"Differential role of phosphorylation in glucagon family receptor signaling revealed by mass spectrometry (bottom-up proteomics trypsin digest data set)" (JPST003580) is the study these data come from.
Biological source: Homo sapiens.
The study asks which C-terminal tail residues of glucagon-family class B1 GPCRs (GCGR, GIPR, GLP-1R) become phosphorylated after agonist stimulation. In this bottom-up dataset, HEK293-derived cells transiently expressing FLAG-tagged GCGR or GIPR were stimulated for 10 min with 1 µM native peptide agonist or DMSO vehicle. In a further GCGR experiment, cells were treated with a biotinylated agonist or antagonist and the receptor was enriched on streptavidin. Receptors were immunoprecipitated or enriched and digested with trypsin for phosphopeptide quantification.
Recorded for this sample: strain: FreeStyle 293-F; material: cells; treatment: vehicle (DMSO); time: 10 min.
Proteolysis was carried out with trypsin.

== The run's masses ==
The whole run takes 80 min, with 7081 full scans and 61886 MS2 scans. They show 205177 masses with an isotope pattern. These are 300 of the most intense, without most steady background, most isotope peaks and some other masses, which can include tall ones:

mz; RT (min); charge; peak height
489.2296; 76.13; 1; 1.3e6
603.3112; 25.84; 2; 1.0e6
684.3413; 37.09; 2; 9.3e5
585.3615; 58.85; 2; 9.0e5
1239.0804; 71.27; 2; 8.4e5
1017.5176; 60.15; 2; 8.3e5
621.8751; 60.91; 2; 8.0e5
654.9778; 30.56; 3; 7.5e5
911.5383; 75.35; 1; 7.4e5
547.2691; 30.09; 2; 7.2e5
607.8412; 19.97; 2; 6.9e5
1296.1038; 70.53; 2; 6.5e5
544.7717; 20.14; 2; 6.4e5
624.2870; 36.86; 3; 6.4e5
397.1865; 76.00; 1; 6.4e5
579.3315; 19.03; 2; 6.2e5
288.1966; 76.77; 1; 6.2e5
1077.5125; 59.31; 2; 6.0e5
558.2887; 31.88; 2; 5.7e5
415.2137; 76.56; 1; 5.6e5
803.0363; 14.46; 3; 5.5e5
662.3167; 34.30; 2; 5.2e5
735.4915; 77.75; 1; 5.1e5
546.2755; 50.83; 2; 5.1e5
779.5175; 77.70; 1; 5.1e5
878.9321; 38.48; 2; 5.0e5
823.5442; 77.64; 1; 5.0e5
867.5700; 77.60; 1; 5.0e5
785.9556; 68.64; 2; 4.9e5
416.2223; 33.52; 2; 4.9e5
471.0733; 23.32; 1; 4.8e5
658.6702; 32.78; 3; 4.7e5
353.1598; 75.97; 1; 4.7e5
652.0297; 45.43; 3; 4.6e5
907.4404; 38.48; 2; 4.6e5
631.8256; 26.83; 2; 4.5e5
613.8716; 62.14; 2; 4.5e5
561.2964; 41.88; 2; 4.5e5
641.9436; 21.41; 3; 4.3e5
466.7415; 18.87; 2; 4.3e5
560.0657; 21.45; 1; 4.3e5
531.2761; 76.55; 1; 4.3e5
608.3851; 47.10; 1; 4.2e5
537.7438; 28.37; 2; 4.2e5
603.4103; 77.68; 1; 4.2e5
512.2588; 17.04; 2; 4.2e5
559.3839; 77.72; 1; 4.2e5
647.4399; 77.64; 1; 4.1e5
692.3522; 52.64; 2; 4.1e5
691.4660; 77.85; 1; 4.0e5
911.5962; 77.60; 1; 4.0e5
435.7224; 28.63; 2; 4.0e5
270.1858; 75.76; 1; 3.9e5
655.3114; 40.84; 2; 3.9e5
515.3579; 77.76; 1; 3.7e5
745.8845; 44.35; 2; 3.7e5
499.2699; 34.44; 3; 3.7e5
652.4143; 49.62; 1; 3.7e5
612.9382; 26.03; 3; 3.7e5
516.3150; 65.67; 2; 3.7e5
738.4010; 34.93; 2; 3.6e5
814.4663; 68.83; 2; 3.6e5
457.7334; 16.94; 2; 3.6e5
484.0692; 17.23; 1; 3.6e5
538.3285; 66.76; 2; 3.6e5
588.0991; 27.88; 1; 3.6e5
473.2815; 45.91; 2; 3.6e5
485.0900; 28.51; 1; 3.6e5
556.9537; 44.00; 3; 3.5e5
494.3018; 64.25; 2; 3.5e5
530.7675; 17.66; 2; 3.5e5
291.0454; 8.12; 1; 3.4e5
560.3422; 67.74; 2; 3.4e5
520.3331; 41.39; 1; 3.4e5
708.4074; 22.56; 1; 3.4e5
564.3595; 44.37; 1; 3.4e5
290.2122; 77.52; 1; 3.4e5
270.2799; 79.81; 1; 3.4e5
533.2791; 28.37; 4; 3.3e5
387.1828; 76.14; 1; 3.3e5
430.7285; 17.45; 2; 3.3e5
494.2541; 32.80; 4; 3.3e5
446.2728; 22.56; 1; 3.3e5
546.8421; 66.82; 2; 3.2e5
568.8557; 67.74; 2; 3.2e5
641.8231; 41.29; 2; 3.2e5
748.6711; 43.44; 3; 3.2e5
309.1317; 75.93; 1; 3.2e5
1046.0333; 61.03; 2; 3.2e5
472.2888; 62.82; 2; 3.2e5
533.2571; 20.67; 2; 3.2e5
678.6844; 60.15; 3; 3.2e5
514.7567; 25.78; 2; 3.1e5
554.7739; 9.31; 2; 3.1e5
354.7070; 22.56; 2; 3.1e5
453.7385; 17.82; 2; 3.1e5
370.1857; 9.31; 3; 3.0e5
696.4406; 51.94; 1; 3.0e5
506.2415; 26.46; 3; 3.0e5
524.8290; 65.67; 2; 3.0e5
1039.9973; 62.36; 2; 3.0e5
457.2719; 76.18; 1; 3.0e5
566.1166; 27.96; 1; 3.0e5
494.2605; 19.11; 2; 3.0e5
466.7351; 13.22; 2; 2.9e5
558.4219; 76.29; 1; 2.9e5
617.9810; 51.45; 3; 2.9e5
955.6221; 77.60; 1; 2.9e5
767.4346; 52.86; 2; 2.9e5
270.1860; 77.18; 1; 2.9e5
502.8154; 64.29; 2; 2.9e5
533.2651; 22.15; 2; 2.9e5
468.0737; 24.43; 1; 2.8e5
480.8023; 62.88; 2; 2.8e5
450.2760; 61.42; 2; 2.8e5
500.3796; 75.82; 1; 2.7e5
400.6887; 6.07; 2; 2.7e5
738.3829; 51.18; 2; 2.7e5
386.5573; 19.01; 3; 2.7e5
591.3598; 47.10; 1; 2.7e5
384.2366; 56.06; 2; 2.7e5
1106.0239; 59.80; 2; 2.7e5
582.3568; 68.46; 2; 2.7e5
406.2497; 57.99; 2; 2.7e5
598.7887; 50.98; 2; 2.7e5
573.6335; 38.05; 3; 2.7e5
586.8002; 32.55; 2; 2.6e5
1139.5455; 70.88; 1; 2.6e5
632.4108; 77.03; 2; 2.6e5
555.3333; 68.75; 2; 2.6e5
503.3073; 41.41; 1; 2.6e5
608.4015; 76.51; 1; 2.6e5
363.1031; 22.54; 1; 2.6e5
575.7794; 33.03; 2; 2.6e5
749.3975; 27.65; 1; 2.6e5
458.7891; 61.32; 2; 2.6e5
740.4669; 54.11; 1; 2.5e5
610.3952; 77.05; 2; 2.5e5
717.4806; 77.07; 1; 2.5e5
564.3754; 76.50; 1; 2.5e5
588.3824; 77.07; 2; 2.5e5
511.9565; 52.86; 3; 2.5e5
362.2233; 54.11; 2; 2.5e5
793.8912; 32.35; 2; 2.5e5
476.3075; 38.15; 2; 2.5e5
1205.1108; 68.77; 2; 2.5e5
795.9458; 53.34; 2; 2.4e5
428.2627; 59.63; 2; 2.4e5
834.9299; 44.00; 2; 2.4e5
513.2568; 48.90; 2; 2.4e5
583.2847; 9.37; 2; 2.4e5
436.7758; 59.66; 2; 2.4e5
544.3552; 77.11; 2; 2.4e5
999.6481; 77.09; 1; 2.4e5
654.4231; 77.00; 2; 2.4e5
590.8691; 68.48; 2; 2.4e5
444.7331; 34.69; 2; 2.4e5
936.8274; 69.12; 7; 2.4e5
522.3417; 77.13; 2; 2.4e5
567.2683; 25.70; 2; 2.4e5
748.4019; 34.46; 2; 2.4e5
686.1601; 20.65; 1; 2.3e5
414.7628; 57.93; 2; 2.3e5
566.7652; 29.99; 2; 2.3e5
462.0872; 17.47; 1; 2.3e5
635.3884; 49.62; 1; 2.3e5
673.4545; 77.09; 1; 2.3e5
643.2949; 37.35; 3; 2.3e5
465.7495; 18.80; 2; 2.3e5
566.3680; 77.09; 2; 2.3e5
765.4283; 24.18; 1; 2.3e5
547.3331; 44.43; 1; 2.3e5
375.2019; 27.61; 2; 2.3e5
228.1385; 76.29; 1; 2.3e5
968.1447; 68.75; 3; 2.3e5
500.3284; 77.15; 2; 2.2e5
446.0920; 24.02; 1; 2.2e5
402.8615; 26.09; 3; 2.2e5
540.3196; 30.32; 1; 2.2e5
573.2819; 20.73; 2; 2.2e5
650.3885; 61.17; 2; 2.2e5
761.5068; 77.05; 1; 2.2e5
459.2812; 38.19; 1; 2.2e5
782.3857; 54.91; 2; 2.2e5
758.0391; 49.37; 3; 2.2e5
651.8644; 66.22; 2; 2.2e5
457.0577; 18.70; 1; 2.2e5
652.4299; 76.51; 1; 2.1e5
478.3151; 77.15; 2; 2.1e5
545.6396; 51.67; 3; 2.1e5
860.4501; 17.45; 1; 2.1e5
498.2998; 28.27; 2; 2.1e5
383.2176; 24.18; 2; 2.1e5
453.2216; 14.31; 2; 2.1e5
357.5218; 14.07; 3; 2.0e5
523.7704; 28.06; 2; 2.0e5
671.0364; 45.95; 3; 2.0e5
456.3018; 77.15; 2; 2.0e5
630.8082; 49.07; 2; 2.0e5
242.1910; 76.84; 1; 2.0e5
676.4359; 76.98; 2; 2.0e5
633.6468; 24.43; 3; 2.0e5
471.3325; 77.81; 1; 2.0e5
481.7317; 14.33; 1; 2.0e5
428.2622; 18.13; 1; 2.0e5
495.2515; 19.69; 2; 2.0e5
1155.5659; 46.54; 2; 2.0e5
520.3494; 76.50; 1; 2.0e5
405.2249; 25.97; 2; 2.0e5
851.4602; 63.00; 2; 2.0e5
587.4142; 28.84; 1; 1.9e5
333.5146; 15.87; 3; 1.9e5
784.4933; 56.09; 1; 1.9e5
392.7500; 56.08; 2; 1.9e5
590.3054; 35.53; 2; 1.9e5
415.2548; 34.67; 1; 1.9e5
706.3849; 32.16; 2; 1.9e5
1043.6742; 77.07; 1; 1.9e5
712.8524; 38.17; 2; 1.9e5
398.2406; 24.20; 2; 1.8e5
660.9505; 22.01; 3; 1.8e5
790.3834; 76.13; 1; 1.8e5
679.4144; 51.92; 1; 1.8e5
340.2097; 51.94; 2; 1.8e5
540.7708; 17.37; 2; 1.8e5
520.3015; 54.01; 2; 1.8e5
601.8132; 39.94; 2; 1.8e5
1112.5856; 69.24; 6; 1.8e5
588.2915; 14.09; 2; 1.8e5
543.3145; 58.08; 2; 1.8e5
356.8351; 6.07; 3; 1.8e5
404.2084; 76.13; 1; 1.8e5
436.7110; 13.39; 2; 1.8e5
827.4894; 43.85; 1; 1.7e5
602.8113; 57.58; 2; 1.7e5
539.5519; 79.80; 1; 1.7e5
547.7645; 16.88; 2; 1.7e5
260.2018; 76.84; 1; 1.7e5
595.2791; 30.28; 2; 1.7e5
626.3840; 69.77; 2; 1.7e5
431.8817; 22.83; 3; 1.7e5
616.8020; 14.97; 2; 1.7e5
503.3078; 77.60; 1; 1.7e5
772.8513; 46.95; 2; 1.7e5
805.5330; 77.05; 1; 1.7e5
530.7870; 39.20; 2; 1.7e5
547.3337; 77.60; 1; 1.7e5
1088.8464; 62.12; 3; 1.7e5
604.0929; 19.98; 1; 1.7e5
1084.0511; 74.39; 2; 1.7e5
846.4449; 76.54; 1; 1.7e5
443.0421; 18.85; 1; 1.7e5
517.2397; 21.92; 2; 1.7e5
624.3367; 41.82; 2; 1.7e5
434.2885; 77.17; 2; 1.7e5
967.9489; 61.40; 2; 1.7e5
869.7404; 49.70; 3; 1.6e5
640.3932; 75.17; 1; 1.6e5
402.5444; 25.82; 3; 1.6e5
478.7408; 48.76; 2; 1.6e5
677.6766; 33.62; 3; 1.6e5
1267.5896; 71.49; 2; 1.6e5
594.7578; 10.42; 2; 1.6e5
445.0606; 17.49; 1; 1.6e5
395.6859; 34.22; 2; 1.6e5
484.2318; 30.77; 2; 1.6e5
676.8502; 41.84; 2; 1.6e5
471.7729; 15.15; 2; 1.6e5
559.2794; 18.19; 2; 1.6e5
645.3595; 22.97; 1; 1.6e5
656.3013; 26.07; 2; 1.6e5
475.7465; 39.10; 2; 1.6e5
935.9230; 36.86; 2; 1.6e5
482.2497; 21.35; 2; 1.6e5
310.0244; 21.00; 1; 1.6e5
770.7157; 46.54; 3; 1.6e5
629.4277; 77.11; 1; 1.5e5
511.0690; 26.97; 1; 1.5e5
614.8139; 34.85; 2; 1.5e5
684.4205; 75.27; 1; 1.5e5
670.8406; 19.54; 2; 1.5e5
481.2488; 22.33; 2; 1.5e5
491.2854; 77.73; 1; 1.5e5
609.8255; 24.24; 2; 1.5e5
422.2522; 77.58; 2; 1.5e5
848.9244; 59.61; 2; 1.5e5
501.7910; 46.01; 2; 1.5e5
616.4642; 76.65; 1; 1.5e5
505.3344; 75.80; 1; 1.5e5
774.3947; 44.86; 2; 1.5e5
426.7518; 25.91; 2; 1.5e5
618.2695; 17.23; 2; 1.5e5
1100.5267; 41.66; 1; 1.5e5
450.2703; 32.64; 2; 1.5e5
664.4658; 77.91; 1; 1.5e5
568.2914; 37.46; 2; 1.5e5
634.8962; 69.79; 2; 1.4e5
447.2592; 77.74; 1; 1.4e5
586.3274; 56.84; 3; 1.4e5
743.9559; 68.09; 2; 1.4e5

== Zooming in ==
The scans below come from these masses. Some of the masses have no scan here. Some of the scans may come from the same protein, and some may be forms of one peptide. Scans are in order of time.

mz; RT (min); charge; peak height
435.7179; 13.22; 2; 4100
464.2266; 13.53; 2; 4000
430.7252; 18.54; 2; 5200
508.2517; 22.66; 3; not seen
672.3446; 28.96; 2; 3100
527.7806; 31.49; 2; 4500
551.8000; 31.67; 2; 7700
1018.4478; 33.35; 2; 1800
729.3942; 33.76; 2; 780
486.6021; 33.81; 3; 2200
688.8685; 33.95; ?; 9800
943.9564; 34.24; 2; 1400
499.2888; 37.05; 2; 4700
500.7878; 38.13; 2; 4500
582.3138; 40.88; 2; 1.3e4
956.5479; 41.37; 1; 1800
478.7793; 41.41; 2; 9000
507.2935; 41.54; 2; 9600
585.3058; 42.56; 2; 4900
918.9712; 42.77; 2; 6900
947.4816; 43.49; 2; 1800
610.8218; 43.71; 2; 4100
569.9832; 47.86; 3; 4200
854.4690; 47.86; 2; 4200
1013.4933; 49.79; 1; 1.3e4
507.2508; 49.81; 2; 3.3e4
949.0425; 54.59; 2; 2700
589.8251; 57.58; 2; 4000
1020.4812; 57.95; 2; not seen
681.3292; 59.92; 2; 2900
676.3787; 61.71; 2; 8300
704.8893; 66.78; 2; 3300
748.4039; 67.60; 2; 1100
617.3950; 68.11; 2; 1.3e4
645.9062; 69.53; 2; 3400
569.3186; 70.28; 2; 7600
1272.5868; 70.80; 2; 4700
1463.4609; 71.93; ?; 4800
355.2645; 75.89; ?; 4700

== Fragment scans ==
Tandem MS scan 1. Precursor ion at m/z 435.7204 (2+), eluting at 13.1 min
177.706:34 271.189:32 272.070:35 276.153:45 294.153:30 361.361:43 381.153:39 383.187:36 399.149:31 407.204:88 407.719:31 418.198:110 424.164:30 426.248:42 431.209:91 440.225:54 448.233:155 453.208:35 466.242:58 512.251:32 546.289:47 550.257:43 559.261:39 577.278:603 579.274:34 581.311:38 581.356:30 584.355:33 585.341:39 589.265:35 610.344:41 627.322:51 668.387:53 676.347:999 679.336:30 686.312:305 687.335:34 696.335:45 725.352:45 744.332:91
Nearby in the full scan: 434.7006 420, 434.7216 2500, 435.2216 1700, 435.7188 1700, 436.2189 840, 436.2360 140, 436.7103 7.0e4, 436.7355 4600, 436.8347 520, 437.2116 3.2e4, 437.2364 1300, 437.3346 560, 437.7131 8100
Ranked matches:
#1 GHVEC(cam)LR: 0.90
Protein: Ankycorbin (RAI14, Q9P0K7)
Peak identities:
294.153: b3
407.204: y6^2
431.209: y3-NH3
448.233: y3
559.261: y4-H2O
577.278: y4
676.347: y5

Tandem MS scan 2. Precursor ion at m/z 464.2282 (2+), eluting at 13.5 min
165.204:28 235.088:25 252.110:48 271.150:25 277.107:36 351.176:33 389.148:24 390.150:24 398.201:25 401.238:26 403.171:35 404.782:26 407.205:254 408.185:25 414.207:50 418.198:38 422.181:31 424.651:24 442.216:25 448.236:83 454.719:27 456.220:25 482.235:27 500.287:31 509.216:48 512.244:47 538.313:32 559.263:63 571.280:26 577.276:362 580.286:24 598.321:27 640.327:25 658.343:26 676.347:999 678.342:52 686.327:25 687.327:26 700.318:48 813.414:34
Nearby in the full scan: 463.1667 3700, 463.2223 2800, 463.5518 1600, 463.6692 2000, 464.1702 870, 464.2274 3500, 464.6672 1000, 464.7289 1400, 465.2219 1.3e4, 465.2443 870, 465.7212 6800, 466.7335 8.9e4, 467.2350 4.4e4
Against scan 1, this peptide measures about 57.02 Da heavier. The peaks in common include that scan's y3, y4, y5 and y6^2. Moved by the same mass: scan 1's b3 to 351.176.
Ranked matches:
#1 (cam)-GHVEC(cam)LR: 0.85
#2 another sequence or form: 0.15
Protein: Ankycorbin (RAI14, Q9P0K7)
Peak identities:
252.110: b2
351.176: b3
389.148: internal VEC(cam)
398.201: y6-H2O^2
407.205: y6^2
448.236: y3
559.263: y4-H2O
577.276: y4
658.343: y5-H2O
676.347: y5
813.414: y6

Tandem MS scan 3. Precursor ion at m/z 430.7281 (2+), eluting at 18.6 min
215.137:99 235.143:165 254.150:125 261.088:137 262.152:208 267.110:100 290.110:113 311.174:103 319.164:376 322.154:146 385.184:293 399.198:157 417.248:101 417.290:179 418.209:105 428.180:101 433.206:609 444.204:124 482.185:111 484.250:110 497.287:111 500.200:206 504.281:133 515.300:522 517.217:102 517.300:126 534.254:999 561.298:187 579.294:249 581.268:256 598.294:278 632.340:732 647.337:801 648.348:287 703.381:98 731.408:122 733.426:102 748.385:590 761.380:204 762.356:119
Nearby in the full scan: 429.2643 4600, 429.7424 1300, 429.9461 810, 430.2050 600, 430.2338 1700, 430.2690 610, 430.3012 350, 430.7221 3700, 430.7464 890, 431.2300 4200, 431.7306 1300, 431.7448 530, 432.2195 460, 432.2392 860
Ranked matches:
#1 EVQSELR: 0.75
#2 another sequence or form: 0.25
Protein: Glucagon receptor (GCGR, P47871) (or a close relative), if the peptide is right
Peak identities:
417.248: y3
504.281: y4
632.340: y5
731.408: y6

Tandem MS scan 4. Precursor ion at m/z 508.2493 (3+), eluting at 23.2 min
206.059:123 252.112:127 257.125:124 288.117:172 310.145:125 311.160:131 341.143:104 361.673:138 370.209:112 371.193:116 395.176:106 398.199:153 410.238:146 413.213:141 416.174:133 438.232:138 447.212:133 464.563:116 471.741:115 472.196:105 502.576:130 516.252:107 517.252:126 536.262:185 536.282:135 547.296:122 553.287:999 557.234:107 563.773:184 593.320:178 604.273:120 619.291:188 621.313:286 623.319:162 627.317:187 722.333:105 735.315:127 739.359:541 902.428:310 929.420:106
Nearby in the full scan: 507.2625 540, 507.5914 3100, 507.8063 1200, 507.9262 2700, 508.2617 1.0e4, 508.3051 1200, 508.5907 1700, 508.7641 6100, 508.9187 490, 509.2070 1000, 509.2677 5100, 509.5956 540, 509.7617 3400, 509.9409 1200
Ranked matches:
#1 FTVSWYYRMNR: 0.60
#2 another sequence or form: 0.40
Protein: Prostaglandin F2 receptor negative regulator (PTGFRN, Q9P2B2), if the peptide is right
Peak identities:
361.673: y5-NH3^2
502.576: precursor-NH3^3
621.313: b5
722.333: y5-NH3
739.359: y5
902.428: y6
929.420: b7-H2O

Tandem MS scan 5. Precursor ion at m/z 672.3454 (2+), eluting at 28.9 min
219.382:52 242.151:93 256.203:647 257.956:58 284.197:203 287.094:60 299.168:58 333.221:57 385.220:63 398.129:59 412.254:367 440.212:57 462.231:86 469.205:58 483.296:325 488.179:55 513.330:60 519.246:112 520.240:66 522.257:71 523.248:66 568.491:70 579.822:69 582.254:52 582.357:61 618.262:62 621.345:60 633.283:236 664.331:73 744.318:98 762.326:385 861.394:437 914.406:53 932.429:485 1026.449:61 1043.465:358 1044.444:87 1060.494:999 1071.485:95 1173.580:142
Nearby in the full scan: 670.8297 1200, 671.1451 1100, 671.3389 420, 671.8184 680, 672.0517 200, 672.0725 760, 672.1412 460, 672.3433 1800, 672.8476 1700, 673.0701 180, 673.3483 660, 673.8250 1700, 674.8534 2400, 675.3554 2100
Ranked matches:
#1 (cam)-LLQAVENGDAEK: 0.85
#2 another sequence or form: 0.15
Protein: Ankycorbin (RAI14, Q9P0K7)
Peak identities:
242.151: internal LQ
256.203: a2
284.197: b2
412.254: b3
483.296: b4
519.246: y5
582.357: b5
633.283: y6
744.318: y7-H2O
762.326: y7
861.394: y8
914.406: y9-H2O
932.429: y9
1043.465: y10-NH3
1060.494: y10
1173.580: y11

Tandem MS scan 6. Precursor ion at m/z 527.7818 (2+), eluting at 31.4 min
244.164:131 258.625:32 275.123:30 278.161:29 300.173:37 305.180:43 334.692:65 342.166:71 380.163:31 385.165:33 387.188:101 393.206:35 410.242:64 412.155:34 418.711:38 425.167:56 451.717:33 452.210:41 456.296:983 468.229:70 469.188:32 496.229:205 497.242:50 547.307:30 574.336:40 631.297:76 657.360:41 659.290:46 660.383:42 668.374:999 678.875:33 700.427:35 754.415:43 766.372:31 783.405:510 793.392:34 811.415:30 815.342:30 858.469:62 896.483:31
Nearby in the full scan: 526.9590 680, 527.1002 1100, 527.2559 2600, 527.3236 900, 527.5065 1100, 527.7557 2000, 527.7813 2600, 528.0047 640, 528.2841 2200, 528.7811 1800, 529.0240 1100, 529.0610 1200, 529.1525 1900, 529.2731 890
Ranked matches:
#1 (cam)-TLDPDPAIR: 0.85
#2 another sequence or form: 0.15
Protein: Exportin-2 (CSE1L, P55060)
Peak identities:
244.164: a2
334.692: y6^2
387.188: b3
425.167: internal DPDP
456.296: y4
668.374: y6
766.372: y7-NH3
783.405: y7
896.483: y8

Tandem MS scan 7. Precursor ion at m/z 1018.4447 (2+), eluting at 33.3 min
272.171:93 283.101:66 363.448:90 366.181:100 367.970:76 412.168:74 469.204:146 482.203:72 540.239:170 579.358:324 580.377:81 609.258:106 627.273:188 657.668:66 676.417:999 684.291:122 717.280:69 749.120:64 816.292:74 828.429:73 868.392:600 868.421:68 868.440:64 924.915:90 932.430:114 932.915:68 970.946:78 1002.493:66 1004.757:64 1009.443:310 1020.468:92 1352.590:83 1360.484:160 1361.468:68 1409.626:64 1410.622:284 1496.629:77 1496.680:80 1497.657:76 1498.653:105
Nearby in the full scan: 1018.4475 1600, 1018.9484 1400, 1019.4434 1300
Ranked matches:
#1 GDQPAASGDSDDDEPPPLPR: 0.90
Protein: Membrane-associated progesterone receptor component 1 (PGRMC1, O00264)
Peak identities:
272.171: y2
283.101: b3-H2O
469.204: b5
540.239: b6
579.358: y5
609.258: b7-H2O
627.273: b7
676.417: y6
684.291: b8
868.392: y17^2
932.430: y18^2
1009.443: precursor-H2O^2
1352.590: y12
1360.484: b14
1409.626: y13
1496.629: y14

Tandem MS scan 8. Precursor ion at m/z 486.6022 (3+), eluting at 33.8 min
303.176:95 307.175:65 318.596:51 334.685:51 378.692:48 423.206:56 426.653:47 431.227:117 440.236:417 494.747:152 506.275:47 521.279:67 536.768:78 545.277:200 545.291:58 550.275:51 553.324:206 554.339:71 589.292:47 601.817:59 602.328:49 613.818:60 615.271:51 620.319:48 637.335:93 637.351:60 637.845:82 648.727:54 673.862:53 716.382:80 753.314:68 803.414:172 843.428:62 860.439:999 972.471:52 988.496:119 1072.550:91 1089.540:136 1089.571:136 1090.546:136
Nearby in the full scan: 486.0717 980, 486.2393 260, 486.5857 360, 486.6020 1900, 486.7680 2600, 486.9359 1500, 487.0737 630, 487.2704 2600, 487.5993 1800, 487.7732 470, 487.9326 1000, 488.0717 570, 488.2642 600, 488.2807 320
Ranked matches:
#1 LAALTQGSYLHQR: 0.99
Protein: Telomere length regulation protein TEL2 homolog (TELO2, Q9Y4R8)
Peak identities:
303.176: y2
423.206: y3-NH3
440.236: y3
494.747: y8^2
536.768: y9-NH3^2
545.277: y9^2
553.324: y4
601.817: y10^2
637.335: y11^2
716.382: y5
803.414: y6
860.439: y7
988.496: y8
1089.540: y9
1090.546: y9 isotope

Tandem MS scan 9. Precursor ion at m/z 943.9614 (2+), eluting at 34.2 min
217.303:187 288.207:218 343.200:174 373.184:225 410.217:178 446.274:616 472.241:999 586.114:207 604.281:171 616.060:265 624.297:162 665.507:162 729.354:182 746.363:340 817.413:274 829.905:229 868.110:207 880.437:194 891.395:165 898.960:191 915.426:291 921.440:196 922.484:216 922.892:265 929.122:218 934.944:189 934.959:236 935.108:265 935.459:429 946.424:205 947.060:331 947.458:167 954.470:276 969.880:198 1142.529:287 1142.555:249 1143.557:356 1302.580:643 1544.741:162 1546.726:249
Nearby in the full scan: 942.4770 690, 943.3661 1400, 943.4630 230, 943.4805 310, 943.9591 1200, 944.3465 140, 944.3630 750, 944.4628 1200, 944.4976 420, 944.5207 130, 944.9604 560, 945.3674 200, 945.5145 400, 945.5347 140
Ranked matches:
#1 (cam)-ATIELC(cam)STHANDASALR: 0.70
#2 another sequence or form: 0.30
Protein: Exportin-2 (CSE1L, P55060), if the peptide is right
Peak identities:
288.207: y2
343.200: b3
446.274: y4
472.241: b4
729.354: y7-NH3
817.413: y8
915.426: b8-H2O
934.944: precursor-H2O^2
935.459: precursor-NH3^2
954.470: y9
1142.555: y11
1302.580: y12
1544.741: y14

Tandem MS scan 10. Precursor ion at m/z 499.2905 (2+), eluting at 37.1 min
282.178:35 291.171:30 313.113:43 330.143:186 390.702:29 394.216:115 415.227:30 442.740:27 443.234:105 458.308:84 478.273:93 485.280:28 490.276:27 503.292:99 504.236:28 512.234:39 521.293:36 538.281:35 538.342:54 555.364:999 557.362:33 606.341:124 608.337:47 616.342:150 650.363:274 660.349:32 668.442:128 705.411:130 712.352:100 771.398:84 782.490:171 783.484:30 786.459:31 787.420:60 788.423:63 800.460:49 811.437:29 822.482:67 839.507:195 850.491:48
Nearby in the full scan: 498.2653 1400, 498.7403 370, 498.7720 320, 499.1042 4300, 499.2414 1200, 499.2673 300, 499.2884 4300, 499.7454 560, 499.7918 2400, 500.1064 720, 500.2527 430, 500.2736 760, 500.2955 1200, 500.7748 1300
Ranked matches:
#1 (cam)-TGNIPALVR: 0.85
#2 another sequence or form: 0.15
Protein: Exportin-2 (CSE1L, P55060)
Peak identities:
313.113: b3-NH3
330.143: b3
443.234: b4
458.308: y4
538.342: y5-NH3
555.364: y5
668.442: y6
782.490: y7
822.482: y8-NH3
839.507: y8

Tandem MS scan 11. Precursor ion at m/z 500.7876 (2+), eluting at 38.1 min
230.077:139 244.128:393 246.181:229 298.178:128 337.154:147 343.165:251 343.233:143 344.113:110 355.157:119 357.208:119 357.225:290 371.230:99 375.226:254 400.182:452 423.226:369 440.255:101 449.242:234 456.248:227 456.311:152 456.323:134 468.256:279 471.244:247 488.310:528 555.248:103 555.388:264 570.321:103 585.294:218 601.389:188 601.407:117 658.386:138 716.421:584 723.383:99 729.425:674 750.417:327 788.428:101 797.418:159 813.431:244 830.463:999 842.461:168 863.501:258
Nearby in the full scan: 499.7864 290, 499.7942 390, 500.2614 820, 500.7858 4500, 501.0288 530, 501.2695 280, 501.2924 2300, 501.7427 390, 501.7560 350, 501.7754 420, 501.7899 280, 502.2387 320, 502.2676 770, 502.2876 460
Ranked matches: not identified

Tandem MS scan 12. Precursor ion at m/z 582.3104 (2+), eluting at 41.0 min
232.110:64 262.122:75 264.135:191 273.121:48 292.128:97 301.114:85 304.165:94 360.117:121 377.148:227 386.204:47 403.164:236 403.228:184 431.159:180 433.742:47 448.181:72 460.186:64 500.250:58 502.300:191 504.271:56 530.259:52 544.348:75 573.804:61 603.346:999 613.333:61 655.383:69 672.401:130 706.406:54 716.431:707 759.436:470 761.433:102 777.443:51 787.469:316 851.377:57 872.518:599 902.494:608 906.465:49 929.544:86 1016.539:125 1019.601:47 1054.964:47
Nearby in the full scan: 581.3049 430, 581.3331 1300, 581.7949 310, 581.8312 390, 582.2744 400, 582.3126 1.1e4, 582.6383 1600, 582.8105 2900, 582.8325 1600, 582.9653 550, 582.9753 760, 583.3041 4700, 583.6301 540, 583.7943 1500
Ranked matches:
#1 FNDALTVVER: 0.99
Protein: Exportin-6 (XPO6, Q96QU8)
Peak identities:
262.122: b2
301.114: internal NDA
304.165: y2
360.117: b3-NH3
377.148: b3
386.204: y3-NH3
403.228: y3
431.159: b4-NH3
448.181: b4
500.250: y9-NH3^2
502.300: y4
573.804: precursor-NH3^2
603.346: y5
716.431: y6
787.469: y7
902.494: y8
1016.539: y9

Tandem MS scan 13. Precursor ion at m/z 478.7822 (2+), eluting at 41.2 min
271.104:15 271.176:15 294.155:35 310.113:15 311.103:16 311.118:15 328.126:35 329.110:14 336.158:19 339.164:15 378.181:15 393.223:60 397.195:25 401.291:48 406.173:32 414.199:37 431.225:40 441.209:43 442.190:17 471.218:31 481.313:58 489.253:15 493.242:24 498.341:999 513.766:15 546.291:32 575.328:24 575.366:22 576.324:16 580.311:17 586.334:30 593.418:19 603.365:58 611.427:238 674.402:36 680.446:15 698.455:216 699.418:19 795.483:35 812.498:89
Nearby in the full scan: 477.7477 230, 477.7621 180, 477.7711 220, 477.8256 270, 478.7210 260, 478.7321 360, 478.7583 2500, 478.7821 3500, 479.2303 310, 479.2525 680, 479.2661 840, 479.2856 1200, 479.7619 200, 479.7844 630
Ranked matches:
#1 GSNSLPLLR: 0.99
Protein: Transmembrane protein 33 (TMEM33, P57088)
Peak identities:
271.176: y2-NH3
328.126: b4-H2O
329.110: b4-NH3
401.291: y3
441.209: b5-H2O
442.190: b5-NH3
481.313: y4-NH3
498.341: y4
611.427: y5
680.446: y6-H2O
698.455: y6
795.483: y7-NH3
812.498: y7

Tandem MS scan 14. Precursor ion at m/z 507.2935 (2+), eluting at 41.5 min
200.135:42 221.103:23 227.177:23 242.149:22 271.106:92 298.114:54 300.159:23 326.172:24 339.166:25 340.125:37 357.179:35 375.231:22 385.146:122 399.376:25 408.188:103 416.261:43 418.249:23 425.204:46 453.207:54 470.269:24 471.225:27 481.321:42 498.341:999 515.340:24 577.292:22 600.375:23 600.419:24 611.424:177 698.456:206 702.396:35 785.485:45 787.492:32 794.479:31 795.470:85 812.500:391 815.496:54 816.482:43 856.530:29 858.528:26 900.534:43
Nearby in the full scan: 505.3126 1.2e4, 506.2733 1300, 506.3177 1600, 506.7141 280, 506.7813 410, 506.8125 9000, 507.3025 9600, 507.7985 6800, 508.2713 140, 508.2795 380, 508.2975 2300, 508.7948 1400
Against scan 13, the neutral mass is about 57.02 Da heavier. The peaks in common include that scan's y4, y5, y6 and y7.
Ranked matches:
#1 (cam)-GSNSLPLLR: 0.70
#2 another sequence or form: 0.30
Protein: Transmembrane protein 33 (TMEM33, P57088), if the peptide is right
Peak identities:
227.177: internal LL
298.114: b3-H2O
385.146: b4-H2O
481.321: y4-NH3
498.341: y4
611.424: y5
698.456: y6
794.479: y7-H2O
795.470: y7-NH3
812.500: y7

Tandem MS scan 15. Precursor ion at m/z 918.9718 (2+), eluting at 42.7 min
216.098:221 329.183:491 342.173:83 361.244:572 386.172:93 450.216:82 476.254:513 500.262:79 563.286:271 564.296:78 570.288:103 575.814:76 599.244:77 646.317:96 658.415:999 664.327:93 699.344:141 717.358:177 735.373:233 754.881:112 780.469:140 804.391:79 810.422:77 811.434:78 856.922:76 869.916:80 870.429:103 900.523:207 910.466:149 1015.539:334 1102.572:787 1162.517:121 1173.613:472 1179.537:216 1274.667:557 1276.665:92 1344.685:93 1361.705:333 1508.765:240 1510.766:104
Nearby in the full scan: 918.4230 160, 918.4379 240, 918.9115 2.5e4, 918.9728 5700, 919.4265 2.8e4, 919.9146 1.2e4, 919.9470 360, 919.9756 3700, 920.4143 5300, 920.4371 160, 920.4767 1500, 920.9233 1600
Ranked matches:
#1 SQIFSTASDNQPTVTIK: 0.99
Protein: Endoplasmic reticulum chaperone BiP (HSPA5, P11021)
Peak identities:
216.098: b2
329.183: b3
361.244: y3
476.254: b4
563.286: b5
646.317: b6-H2O
658.415: y6
664.327: b6
717.358: b7-H2O
735.373: b7
754.881: y14^2
804.391: b8-H2O
811.434: y15^2
900.523: y8
910.466: precursor-NH3^2
1015.539: y9
1102.572: y10
1162.517: b11-NH3
1173.613: y11
1179.537: b11
1274.667: y12
1344.685: y13-NH3
1361.705: y13
1508.765: y14

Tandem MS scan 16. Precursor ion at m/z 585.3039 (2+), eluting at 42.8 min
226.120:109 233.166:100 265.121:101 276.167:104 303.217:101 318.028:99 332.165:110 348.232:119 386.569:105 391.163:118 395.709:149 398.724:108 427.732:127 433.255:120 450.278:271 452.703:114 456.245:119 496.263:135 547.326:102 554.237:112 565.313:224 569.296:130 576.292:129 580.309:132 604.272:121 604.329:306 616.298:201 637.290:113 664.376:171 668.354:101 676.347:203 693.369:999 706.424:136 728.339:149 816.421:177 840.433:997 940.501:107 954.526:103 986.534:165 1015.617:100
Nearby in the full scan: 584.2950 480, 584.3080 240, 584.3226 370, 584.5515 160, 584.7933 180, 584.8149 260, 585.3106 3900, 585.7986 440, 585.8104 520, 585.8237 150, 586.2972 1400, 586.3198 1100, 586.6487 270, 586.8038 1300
Ranked matches:
#1 DTLFQDFKR: 0.99
Protein: Unconventional myosin-Id (MYO1D, O94832)
Peak identities:
303.217: y2
391.163: internal FQD
433.255: y3-NH3
450.278: y3
565.313: y4
576.292: precursor-H2O^2
676.347: y5-NH3
693.369: y5
840.433: y6

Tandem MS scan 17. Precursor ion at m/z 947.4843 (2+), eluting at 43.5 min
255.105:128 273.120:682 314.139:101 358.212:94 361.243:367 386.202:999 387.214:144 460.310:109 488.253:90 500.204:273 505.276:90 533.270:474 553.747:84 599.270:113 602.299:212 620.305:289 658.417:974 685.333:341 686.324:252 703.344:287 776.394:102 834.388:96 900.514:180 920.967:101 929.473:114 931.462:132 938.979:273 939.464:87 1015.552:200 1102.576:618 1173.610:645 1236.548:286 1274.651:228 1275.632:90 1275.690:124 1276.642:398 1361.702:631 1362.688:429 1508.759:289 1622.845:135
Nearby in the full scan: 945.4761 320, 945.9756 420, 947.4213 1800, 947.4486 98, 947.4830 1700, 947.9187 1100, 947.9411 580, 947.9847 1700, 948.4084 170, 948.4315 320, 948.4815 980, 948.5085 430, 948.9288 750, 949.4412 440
Against scan 15, the neutral mass is about 57.02 Da heavier. Shared peaks include that scan's y6, y8, y9, y10, y11, y12, y13 and y14. Moved by the same mass: scan 15's b2 to 273.120, b3 to 386.202, b4 to 533.270, b5 to 620.305, b11 to 1236.548.
Ranked matches:
#1 (cam)-SQIFSTASDNQPTVTIK: 0.75
#2 another sequence or form: 0.25
Protein: Endoplasmic reticulum chaperone BiP (HSPA5, P11021), if the peptide is right
Peak identities:
255.105: b2-H2O
273.120: b2
358.212: a3
361.243: y3
386.202: b3
460.310: y4
505.276: a4
533.270: b4
602.299: b5-H2O
620.305: b5
658.417: y6
703.344: b6-H2O
900.514: y8
938.979: precursor-NH3^2
1015.552: y9
1102.576: y10
1173.610: y11
1236.548: b11
1274.651: y12
1361.702: y13
1508.759: y14

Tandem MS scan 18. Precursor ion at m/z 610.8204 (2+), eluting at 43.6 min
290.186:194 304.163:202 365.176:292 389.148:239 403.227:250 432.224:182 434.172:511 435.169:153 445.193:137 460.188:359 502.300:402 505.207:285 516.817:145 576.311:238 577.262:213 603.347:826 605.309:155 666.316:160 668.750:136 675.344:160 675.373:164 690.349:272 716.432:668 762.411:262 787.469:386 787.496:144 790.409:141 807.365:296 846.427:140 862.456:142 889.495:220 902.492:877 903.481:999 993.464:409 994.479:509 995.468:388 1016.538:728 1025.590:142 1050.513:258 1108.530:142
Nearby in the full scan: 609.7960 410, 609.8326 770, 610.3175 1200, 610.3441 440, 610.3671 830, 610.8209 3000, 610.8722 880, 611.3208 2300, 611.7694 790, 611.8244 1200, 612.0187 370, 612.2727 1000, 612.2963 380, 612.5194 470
Relative to scan 12, the neutral mass is about 57.02 Da heavier. Recurring here: that scan's y2, y3, y4, y5, y6, y7, y8 and y9. Shifted by that mass: that scan's b3 to 434.172, b4 to 505.207.
Ranked matches:
#1 (cam)-FNDALTVVER: 0.90
Protein: Exportin-6 (XPO6, Q96QU8)
Peak identities:
304.163: y2
403.227: y3
434.172: b3
502.300: y4
505.207: b4
603.347: y5
716.432: y6
787.469: y7
902.492: y8
1016.538: y9

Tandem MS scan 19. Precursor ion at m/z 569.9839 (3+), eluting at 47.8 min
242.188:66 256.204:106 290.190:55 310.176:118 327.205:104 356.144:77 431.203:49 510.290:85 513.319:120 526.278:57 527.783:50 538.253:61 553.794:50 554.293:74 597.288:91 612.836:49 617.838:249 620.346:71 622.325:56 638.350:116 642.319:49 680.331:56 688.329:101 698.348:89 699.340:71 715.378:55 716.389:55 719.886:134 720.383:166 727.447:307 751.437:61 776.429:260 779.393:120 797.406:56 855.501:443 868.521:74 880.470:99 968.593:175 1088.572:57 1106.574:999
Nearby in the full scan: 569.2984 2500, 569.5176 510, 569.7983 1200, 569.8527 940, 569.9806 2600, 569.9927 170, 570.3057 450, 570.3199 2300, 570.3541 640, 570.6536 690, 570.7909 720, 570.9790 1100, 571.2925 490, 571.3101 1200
Ranked matches:
#1 (cam)-VIGFKPEEIQTVYK: 0.90
Protein: Unconventional myosin-Id (MYO1D, O94832)
Peak identities:
242.188: a2
310.176: y2
327.205: b3
356.144: internal PEE
510.290: y4
553.794: y9^2
597.288: internal PEEIQ
617.838: y10^2
620.346: y5-H2O
638.350: y5
719.886: y12^2
720.383: y12^2 isotope
751.437: y6
776.429: y13^2
880.470: y7
1088.572: y9-H2O
1106.574: y9

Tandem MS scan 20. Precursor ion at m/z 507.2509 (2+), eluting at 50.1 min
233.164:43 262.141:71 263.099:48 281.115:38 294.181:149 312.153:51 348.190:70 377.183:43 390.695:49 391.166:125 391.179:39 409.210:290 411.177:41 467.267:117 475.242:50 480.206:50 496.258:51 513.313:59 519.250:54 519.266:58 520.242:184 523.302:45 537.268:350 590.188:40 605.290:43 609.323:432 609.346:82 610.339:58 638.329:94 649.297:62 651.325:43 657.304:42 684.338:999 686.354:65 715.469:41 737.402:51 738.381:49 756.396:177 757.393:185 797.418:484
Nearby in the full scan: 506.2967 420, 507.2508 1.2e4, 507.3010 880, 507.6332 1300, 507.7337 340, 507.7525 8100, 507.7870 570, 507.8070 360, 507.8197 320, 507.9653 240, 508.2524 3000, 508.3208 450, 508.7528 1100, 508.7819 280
Against scan 16, this peptide measures about 156.11 Da lighter. Shifted by that mass: scan 16's y4 to 409.210 (y3 here), y5 to 537.268 (y4 here), y6 to 684.338 (y5 here).
Ranked matches:
#1 DTLFQDFK: 0.99
Protein: Unconventional myosin-Id (MYO1D, O94832)
Peak identities:
294.181: y2
312.153: b3-H2O
390.695: y6-NH3^2
409.210: y3
519.250: y4-H2O
520.242: y4-NH3
537.268: y4
605.290: b5
684.338: y5
797.418: y6

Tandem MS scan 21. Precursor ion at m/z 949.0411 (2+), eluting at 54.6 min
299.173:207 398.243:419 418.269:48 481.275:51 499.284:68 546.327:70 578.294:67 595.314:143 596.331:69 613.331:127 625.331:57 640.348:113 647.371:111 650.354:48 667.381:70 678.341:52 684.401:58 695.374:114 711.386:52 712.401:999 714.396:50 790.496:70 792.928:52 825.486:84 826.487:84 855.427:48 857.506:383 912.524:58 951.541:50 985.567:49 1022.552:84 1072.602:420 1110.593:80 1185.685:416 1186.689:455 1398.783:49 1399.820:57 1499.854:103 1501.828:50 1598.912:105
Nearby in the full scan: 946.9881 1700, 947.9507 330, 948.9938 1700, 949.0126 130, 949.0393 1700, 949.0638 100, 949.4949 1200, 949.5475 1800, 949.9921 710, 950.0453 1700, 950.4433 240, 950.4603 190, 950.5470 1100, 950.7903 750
Ranked matches:
#1 (cam)-LQVTNVLSQPLTQATVK: 0.75
#2 another sequence or form: 0.25
Protein: Dolichyl-diphosphooligosaccharide--protein glycosyltransferase subunit 2 (RPN2, P04844), if the peptide is right
Peak identities:
299.173: b2
398.243: b3
418.269: y4
481.275: b4-H2O
499.284: b4
546.327: y5
595.314: b5-H2O
613.331: b5
647.371: y6
684.401: a6
695.374: b6-NH3
712.401: b6
825.486: b7
826.487: b7 isotope
857.506: y8
912.524: b8
985.567: y9
1022.552: b9-H2O
1072.602: y10
1185.685: y11
1186.689: y11 isotope
1398.783: y13
1499.854: y14
1598.912: y15

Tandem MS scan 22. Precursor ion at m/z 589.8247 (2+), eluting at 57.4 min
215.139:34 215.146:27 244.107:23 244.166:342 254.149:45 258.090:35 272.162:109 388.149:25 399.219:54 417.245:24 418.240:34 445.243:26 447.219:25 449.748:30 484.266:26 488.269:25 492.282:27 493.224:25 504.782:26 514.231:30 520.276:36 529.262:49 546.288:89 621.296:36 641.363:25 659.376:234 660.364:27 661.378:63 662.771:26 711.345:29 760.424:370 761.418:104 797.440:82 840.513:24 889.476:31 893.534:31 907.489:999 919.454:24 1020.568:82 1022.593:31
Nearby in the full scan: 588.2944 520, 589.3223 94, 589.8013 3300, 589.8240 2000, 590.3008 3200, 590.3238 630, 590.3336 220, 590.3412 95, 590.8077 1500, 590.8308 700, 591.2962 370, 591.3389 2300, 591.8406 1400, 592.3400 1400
Ranked matches:
#1 (cam)-TLFTLEELR: 0.85
#2 another sequence or form: 0.15
Protein: Unconventional myosin-Id (MYO1D, O94832)
Peak identities:
215.139: internal TL
244.166: a2
254.149: b2-H2O
272.162: b2
417.245: y3
445.243: y7-H2O^2
492.282: a4
520.276: b4
529.262: y4-NH3
546.288: y4
641.363: y5-H2O
659.376: y5
760.424: y6
889.476: y7-H2O
907.489: y7
1020.568: y8

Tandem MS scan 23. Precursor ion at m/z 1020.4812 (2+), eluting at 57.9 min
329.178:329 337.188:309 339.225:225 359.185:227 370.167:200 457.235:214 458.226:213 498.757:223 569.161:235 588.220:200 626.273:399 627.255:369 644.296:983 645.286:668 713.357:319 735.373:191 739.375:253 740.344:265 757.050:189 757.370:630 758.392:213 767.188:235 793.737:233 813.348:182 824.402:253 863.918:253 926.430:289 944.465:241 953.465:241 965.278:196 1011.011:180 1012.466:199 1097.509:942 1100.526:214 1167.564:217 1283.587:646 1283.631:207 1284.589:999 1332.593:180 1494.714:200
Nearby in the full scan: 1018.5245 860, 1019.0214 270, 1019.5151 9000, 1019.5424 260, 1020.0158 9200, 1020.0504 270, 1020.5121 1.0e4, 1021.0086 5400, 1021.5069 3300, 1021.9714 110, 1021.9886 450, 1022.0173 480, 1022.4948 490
Ranked matches:
#1 ENITDAIWGSESNYEAIK: 0.90
Protein: Nuclear pore complex protein Nup133 (NUP133, Q8WUM0)
Peak identities:
329.178: a3
458.226: b4
626.273: b6-H2O
627.255: b6-NH3
644.296: b6
739.375: b7-H2O
740.344: b7-NH3
757.370: b7
824.402: y7
926.430: b8-NH3
953.465: y8
1097.509: y10
1283.587: y11
1284.589: y11 isotope

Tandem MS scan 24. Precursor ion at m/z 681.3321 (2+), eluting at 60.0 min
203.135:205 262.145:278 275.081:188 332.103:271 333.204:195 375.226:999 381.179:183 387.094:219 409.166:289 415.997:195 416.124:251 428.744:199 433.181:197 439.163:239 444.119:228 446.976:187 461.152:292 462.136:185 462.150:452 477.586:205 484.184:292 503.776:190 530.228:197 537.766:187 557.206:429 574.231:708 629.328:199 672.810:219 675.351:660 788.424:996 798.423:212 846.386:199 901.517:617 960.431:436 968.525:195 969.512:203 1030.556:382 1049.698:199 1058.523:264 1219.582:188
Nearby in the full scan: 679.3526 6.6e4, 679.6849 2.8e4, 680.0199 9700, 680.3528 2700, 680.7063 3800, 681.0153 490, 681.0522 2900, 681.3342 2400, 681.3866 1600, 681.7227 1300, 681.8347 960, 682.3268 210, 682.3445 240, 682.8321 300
Ranked matches:
#1 (cam)-C(cam)NEIINWLDK: 0.65
#2 another sequence or form: 0.35
Protein: Heat shock cognate 71 kDa protein (HSPA8, P11142), if the peptide is right
Peak identities:
332.103: b2
375.226: y3
444.119: b3-NH3
461.152: b3
557.206: b4-NH3
574.231: b4
672.810: precursor-NH3^2
675.351: y5
788.424: y6
901.517: y7
1030.556: y8

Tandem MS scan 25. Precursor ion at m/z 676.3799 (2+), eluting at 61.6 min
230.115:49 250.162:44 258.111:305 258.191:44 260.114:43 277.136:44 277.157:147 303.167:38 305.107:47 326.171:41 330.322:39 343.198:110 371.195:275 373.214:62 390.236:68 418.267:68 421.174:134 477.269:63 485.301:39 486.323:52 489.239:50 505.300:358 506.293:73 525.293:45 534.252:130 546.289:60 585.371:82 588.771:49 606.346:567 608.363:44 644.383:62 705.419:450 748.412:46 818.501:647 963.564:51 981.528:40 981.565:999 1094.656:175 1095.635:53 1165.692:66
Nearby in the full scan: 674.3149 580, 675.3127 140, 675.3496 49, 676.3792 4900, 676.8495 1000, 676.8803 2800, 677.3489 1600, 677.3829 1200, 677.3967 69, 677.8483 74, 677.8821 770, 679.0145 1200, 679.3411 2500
Ranked matches:
#1 DAAIYLVTSLASK: 0.99
Protein: Exportin-2 (CSE1L, P55060)
Peak identities:
230.115: a3
258.111: b3
277.157: internal IY
343.198: a4
371.195: b4
418.267: y4
477.269: internal YLVT
505.300: y5
534.252: b5
606.346: y6
705.419: y7
818.501: y8
963.564: y9-H2O
981.565: y9
1094.656: y10
1165.692: y11

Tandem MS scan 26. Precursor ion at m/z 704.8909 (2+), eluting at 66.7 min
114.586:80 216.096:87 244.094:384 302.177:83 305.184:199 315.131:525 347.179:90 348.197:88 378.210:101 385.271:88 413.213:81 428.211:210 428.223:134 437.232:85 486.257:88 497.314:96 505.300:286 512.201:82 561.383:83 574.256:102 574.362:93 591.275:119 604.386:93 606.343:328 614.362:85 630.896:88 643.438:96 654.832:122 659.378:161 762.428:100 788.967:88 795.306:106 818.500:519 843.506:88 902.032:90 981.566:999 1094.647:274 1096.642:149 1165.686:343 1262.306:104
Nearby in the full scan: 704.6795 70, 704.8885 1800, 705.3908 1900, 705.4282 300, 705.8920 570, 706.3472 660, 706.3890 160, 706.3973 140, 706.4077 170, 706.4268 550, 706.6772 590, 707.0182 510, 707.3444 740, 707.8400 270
Against scan 25, this peptide measures about 57.02 Da heavier. The peaks in common include scan 25's y5, y6, y8, y9, y10 and y11. Shifted by that mass: scan 25's b3 to 315.131, b4 to 428.211, b5 to 591.275.
Ranked matches:
#1 (cam)-DAAIYLVTSLASK: 0.65
#2 D(cam)AAIYLVTSLASK: 0.05
#3 another sequence or form: 0.30
Too few site-determining ions to place the modification firmly.
Protein: Exportin-2 (CSE1L, P55060), if the peptide is right
Peak identities under the best match:
216.096: a2
244.094: b2
305.184: y3
315.131: b3
428.211: b4
505.300: y5
591.275: b5
606.343: y6
818.500: y8
981.566: y9
1094.647: y10
1165.686: y11

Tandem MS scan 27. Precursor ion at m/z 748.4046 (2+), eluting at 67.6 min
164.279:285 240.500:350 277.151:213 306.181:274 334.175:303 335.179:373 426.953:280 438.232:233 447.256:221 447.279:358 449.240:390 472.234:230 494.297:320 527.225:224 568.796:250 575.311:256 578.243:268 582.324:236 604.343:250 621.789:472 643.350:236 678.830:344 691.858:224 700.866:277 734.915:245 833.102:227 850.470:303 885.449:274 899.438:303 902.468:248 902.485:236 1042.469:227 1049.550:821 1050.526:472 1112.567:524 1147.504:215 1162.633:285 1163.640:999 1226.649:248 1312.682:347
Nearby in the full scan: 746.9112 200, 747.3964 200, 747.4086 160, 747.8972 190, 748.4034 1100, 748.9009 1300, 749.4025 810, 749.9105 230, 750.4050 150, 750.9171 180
Ranked matches:
#1 (cam)-LYLFQAQEWLK: 0.55
#2 another sequence or form: 0.45
Protein: Integral membrane protein GPR180 (GPR180, Q86V85), if the peptide is right
Peak identities:
306.181: a2
334.175: b2
447.256: b3
575.311: y4
885.449: y7-NH3
902.468: y7
1049.550: y8
1050.526: b8
1162.633: y9

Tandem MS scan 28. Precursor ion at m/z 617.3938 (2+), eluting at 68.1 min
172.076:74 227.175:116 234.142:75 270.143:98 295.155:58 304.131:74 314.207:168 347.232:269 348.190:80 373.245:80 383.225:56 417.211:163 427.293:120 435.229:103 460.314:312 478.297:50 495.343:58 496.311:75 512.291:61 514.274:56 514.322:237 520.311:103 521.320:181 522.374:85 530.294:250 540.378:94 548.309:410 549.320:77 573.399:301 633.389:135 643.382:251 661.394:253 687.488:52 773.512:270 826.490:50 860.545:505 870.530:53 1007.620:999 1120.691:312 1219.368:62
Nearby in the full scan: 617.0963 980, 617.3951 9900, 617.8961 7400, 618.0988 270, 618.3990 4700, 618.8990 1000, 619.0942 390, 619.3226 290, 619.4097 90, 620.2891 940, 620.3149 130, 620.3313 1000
Ranked matches:
#1 ILFSSLILISK: 0.99
Protein: Exportin-2 (CSE1L, P55060)
Peak identities:
227.175: b2
234.142: y2
314.207: internal SLI
347.232: y3
348.190: internal LFS
427.293: internal SLIL
460.314: y4
520.311: a5
530.294: b5-H2O
548.309: b5
573.399: y5
643.382: b6-H2O
661.394: b6
773.512: y7
860.545: y8
1007.620: y9
1120.691: y10

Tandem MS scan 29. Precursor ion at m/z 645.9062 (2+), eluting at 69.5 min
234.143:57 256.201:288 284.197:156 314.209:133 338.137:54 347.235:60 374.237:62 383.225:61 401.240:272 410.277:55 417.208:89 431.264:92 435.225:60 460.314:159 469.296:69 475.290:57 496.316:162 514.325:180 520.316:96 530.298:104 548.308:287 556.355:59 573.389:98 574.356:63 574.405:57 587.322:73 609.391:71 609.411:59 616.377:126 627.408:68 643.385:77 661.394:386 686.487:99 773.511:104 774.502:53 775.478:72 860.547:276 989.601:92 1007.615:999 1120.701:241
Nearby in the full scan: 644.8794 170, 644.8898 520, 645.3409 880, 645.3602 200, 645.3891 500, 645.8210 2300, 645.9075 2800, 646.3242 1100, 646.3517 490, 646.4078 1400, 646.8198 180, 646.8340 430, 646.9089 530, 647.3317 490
Relative to scan 28, this peptide measures about 57.02 Da heavier. The peaks in common include that scan's y2, y3, y4, y5, y7, y8, y9 and y10. Shifted by that mass: scan 28's b2 to 284.197.
Ranked matches:
#1 (cam)-ILFSSLILISK: 0.80
#2 another sequence or form: 0.20
Protein: Exportin-2 (CSE1L, P55060), if the peptide is right
Peak identities:
234.143: y2
256.201: a2
284.197: b2
314.209: internal SLI
347.235: y3
401.240: internal SSLI
431.264: b3
435.225: internal LFSS
460.314: y4
573.389: y5
587.322: b5-H2O
686.487: y6
773.511: y7
860.547: y8
989.601: y9-H2O
1007.615: y9
1120.701: y10

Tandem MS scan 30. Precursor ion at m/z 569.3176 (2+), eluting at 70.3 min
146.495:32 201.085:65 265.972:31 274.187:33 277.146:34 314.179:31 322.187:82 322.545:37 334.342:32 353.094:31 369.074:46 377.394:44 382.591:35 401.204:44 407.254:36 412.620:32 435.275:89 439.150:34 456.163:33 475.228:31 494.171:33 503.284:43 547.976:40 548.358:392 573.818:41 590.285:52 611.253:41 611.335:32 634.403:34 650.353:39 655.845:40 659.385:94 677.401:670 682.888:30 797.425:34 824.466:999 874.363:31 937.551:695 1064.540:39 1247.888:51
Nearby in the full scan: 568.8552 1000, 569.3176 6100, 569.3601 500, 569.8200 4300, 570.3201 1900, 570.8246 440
Ranked matches:
#1 AELFELLFR: 0.99
Protein: Exportin-6 (XPO6, Q96QU8) (or a close relative)
Peak identities:
201.085: b2
322.187: y2
435.275: y3
548.358: y4
590.285: b5
659.385: y5-H2O
677.401: y5
824.466: y6
937.551: y7

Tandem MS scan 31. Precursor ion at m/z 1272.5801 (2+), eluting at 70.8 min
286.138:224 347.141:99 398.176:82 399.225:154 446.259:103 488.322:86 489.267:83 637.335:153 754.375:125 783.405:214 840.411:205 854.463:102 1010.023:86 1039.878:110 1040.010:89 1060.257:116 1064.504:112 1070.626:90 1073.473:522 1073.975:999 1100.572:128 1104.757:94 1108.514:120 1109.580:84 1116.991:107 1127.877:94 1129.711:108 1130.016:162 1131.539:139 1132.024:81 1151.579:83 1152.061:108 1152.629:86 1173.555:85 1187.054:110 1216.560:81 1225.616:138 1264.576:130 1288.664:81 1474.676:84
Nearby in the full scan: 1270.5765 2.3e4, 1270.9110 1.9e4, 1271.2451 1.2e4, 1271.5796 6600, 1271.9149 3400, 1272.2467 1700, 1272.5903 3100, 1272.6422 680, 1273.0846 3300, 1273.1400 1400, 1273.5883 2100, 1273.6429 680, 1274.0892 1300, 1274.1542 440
Ranked matches:
#1 DAVLPEQSPGDFDFNEFFNLDK: 0.90
Protein: Eukaryotic translation initiation factor 4E transporter (EIF4ENIF1, Q9NRA8)
Peak identities:
286.138: b3
399.225: b4
489.267: y4
783.405: y6
840.411: b8
1073.473: y18^2
1073.975: y18^2 isotope
1130.016: y19^2
1173.555: y9

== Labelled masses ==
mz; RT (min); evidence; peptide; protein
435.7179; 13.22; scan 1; GHVEC(cam)LR; RAI14
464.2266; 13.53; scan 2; (cam)-GHVEC(cam)LR; RAI14
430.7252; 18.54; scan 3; EVQSELR (uncertain); GCGR (or a close relative), if the peptide is right
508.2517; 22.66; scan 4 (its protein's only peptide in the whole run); FTVSWYYRMNR (uncertain); PTGFRN, if the peptide is right (rests on one peptide)
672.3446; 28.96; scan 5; (cam)-LLQAVENGDAEK; RAI14
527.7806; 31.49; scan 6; (cam)-TLDPDPAIR; CSE1L
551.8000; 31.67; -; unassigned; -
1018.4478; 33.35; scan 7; GDQPAASGDSDDDEPPPLPR; PGRMC1
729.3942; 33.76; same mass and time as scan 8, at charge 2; LAALTQGSYLHQR; TELO2
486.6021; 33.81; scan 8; LAALTQGSYLHQR; TELO2
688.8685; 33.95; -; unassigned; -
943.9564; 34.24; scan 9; (cam)-ATIELC(cam)STHANDASALR (uncertain); CSE1L, if the peptide is right
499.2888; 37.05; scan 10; (cam)-TGNIPALVR; CSE1L
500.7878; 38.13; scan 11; unassigned; -
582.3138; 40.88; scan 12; FNDALTVVER; XPO6
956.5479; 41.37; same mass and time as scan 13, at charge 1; GSNSLPLLR; TMEM33
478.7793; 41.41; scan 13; GSNSLPLLR; TMEM33
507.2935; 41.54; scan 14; (cam)-GSNSLPLLR (uncertain); TMEM33, if the peptide is right
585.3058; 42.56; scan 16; DTLFQDFKR; MYO1D
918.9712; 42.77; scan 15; SQIFSTASDNQPTVTIK; HSPA5
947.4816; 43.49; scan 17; (cam)-SQIFSTASDNQPTVTIK (uncertain); HSPA5, if the peptide is right
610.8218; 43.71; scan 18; (cam)-FNDALTVVER; XPO6
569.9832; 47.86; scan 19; (cam)-VIGFKPEEIQTVYK; MYO1D
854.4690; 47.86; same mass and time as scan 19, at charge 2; (cam)-VIGFKPEEIQTVYK; MYO1D
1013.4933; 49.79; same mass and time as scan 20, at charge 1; DTLFQDFK; MYO1D
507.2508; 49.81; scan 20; DTLFQDFK; MYO1D
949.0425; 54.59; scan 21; (cam)-LQVTNVLSQPLTQATVK (uncertain); RPN2, if the peptide is right
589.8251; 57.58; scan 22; (cam)-TLFTLEELR; MYO1D
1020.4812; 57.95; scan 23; ENITDAIWGSESNYEAIK; NUP133
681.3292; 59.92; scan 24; (cam)-C(cam)NEIINWLDK (uncertain); HSPA8, if the peptide is right
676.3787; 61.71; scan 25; DAAIYLVTSLASK; CSE1L
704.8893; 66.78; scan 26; (cam)-DAAIYLVTSLASK (uncertain); CSE1L, if the peptide is right
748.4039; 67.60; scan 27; (cam)-LYLFQAQEWLK (uncertain); GPR180, if the peptide is right
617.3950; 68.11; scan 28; ILFSSLILISK; CSE1L
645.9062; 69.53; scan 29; (cam)-ILFSSLILISK (uncertain); CSE1L, if the peptide is right
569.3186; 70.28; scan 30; AELFELLFR; XPO6 (or a close relative)
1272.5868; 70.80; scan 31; DAVLPEQSPGDFDFNEFFNLDK; EIF4ENIF1
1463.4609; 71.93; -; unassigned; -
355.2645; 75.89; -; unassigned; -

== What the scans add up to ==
- Scans 1, 2 and 5: 2 peptides of Ankycorbin (RAI14, Q9P0K7). These scans cover residues 23-34 and 64-70 of its 980 residues.
- Scans 6, 10, 25 and 28: 4 peptides of Exportin-2 (CSE1L, P55060). These scans cover residues 18-26, 207-217, 428-440 and 698-706 of its 971 residues. Scans 9, 26 and 29 may belong here too.
- Scans 12, 18 and 30: 2 peptides of Exportin-6 (XPO6, Q96QU8). These scans cover residues 580-589 and 936-944 of its 1125 residues. 1 of the peptides could also come from a close relative.
- Scans 16, 19, 20 and 22: 4 peptides of Unconventional myosin-Id (MYO1D, O94832). These scans cover residues 256-269, 525-533 and 686-694 of its 1006 residues.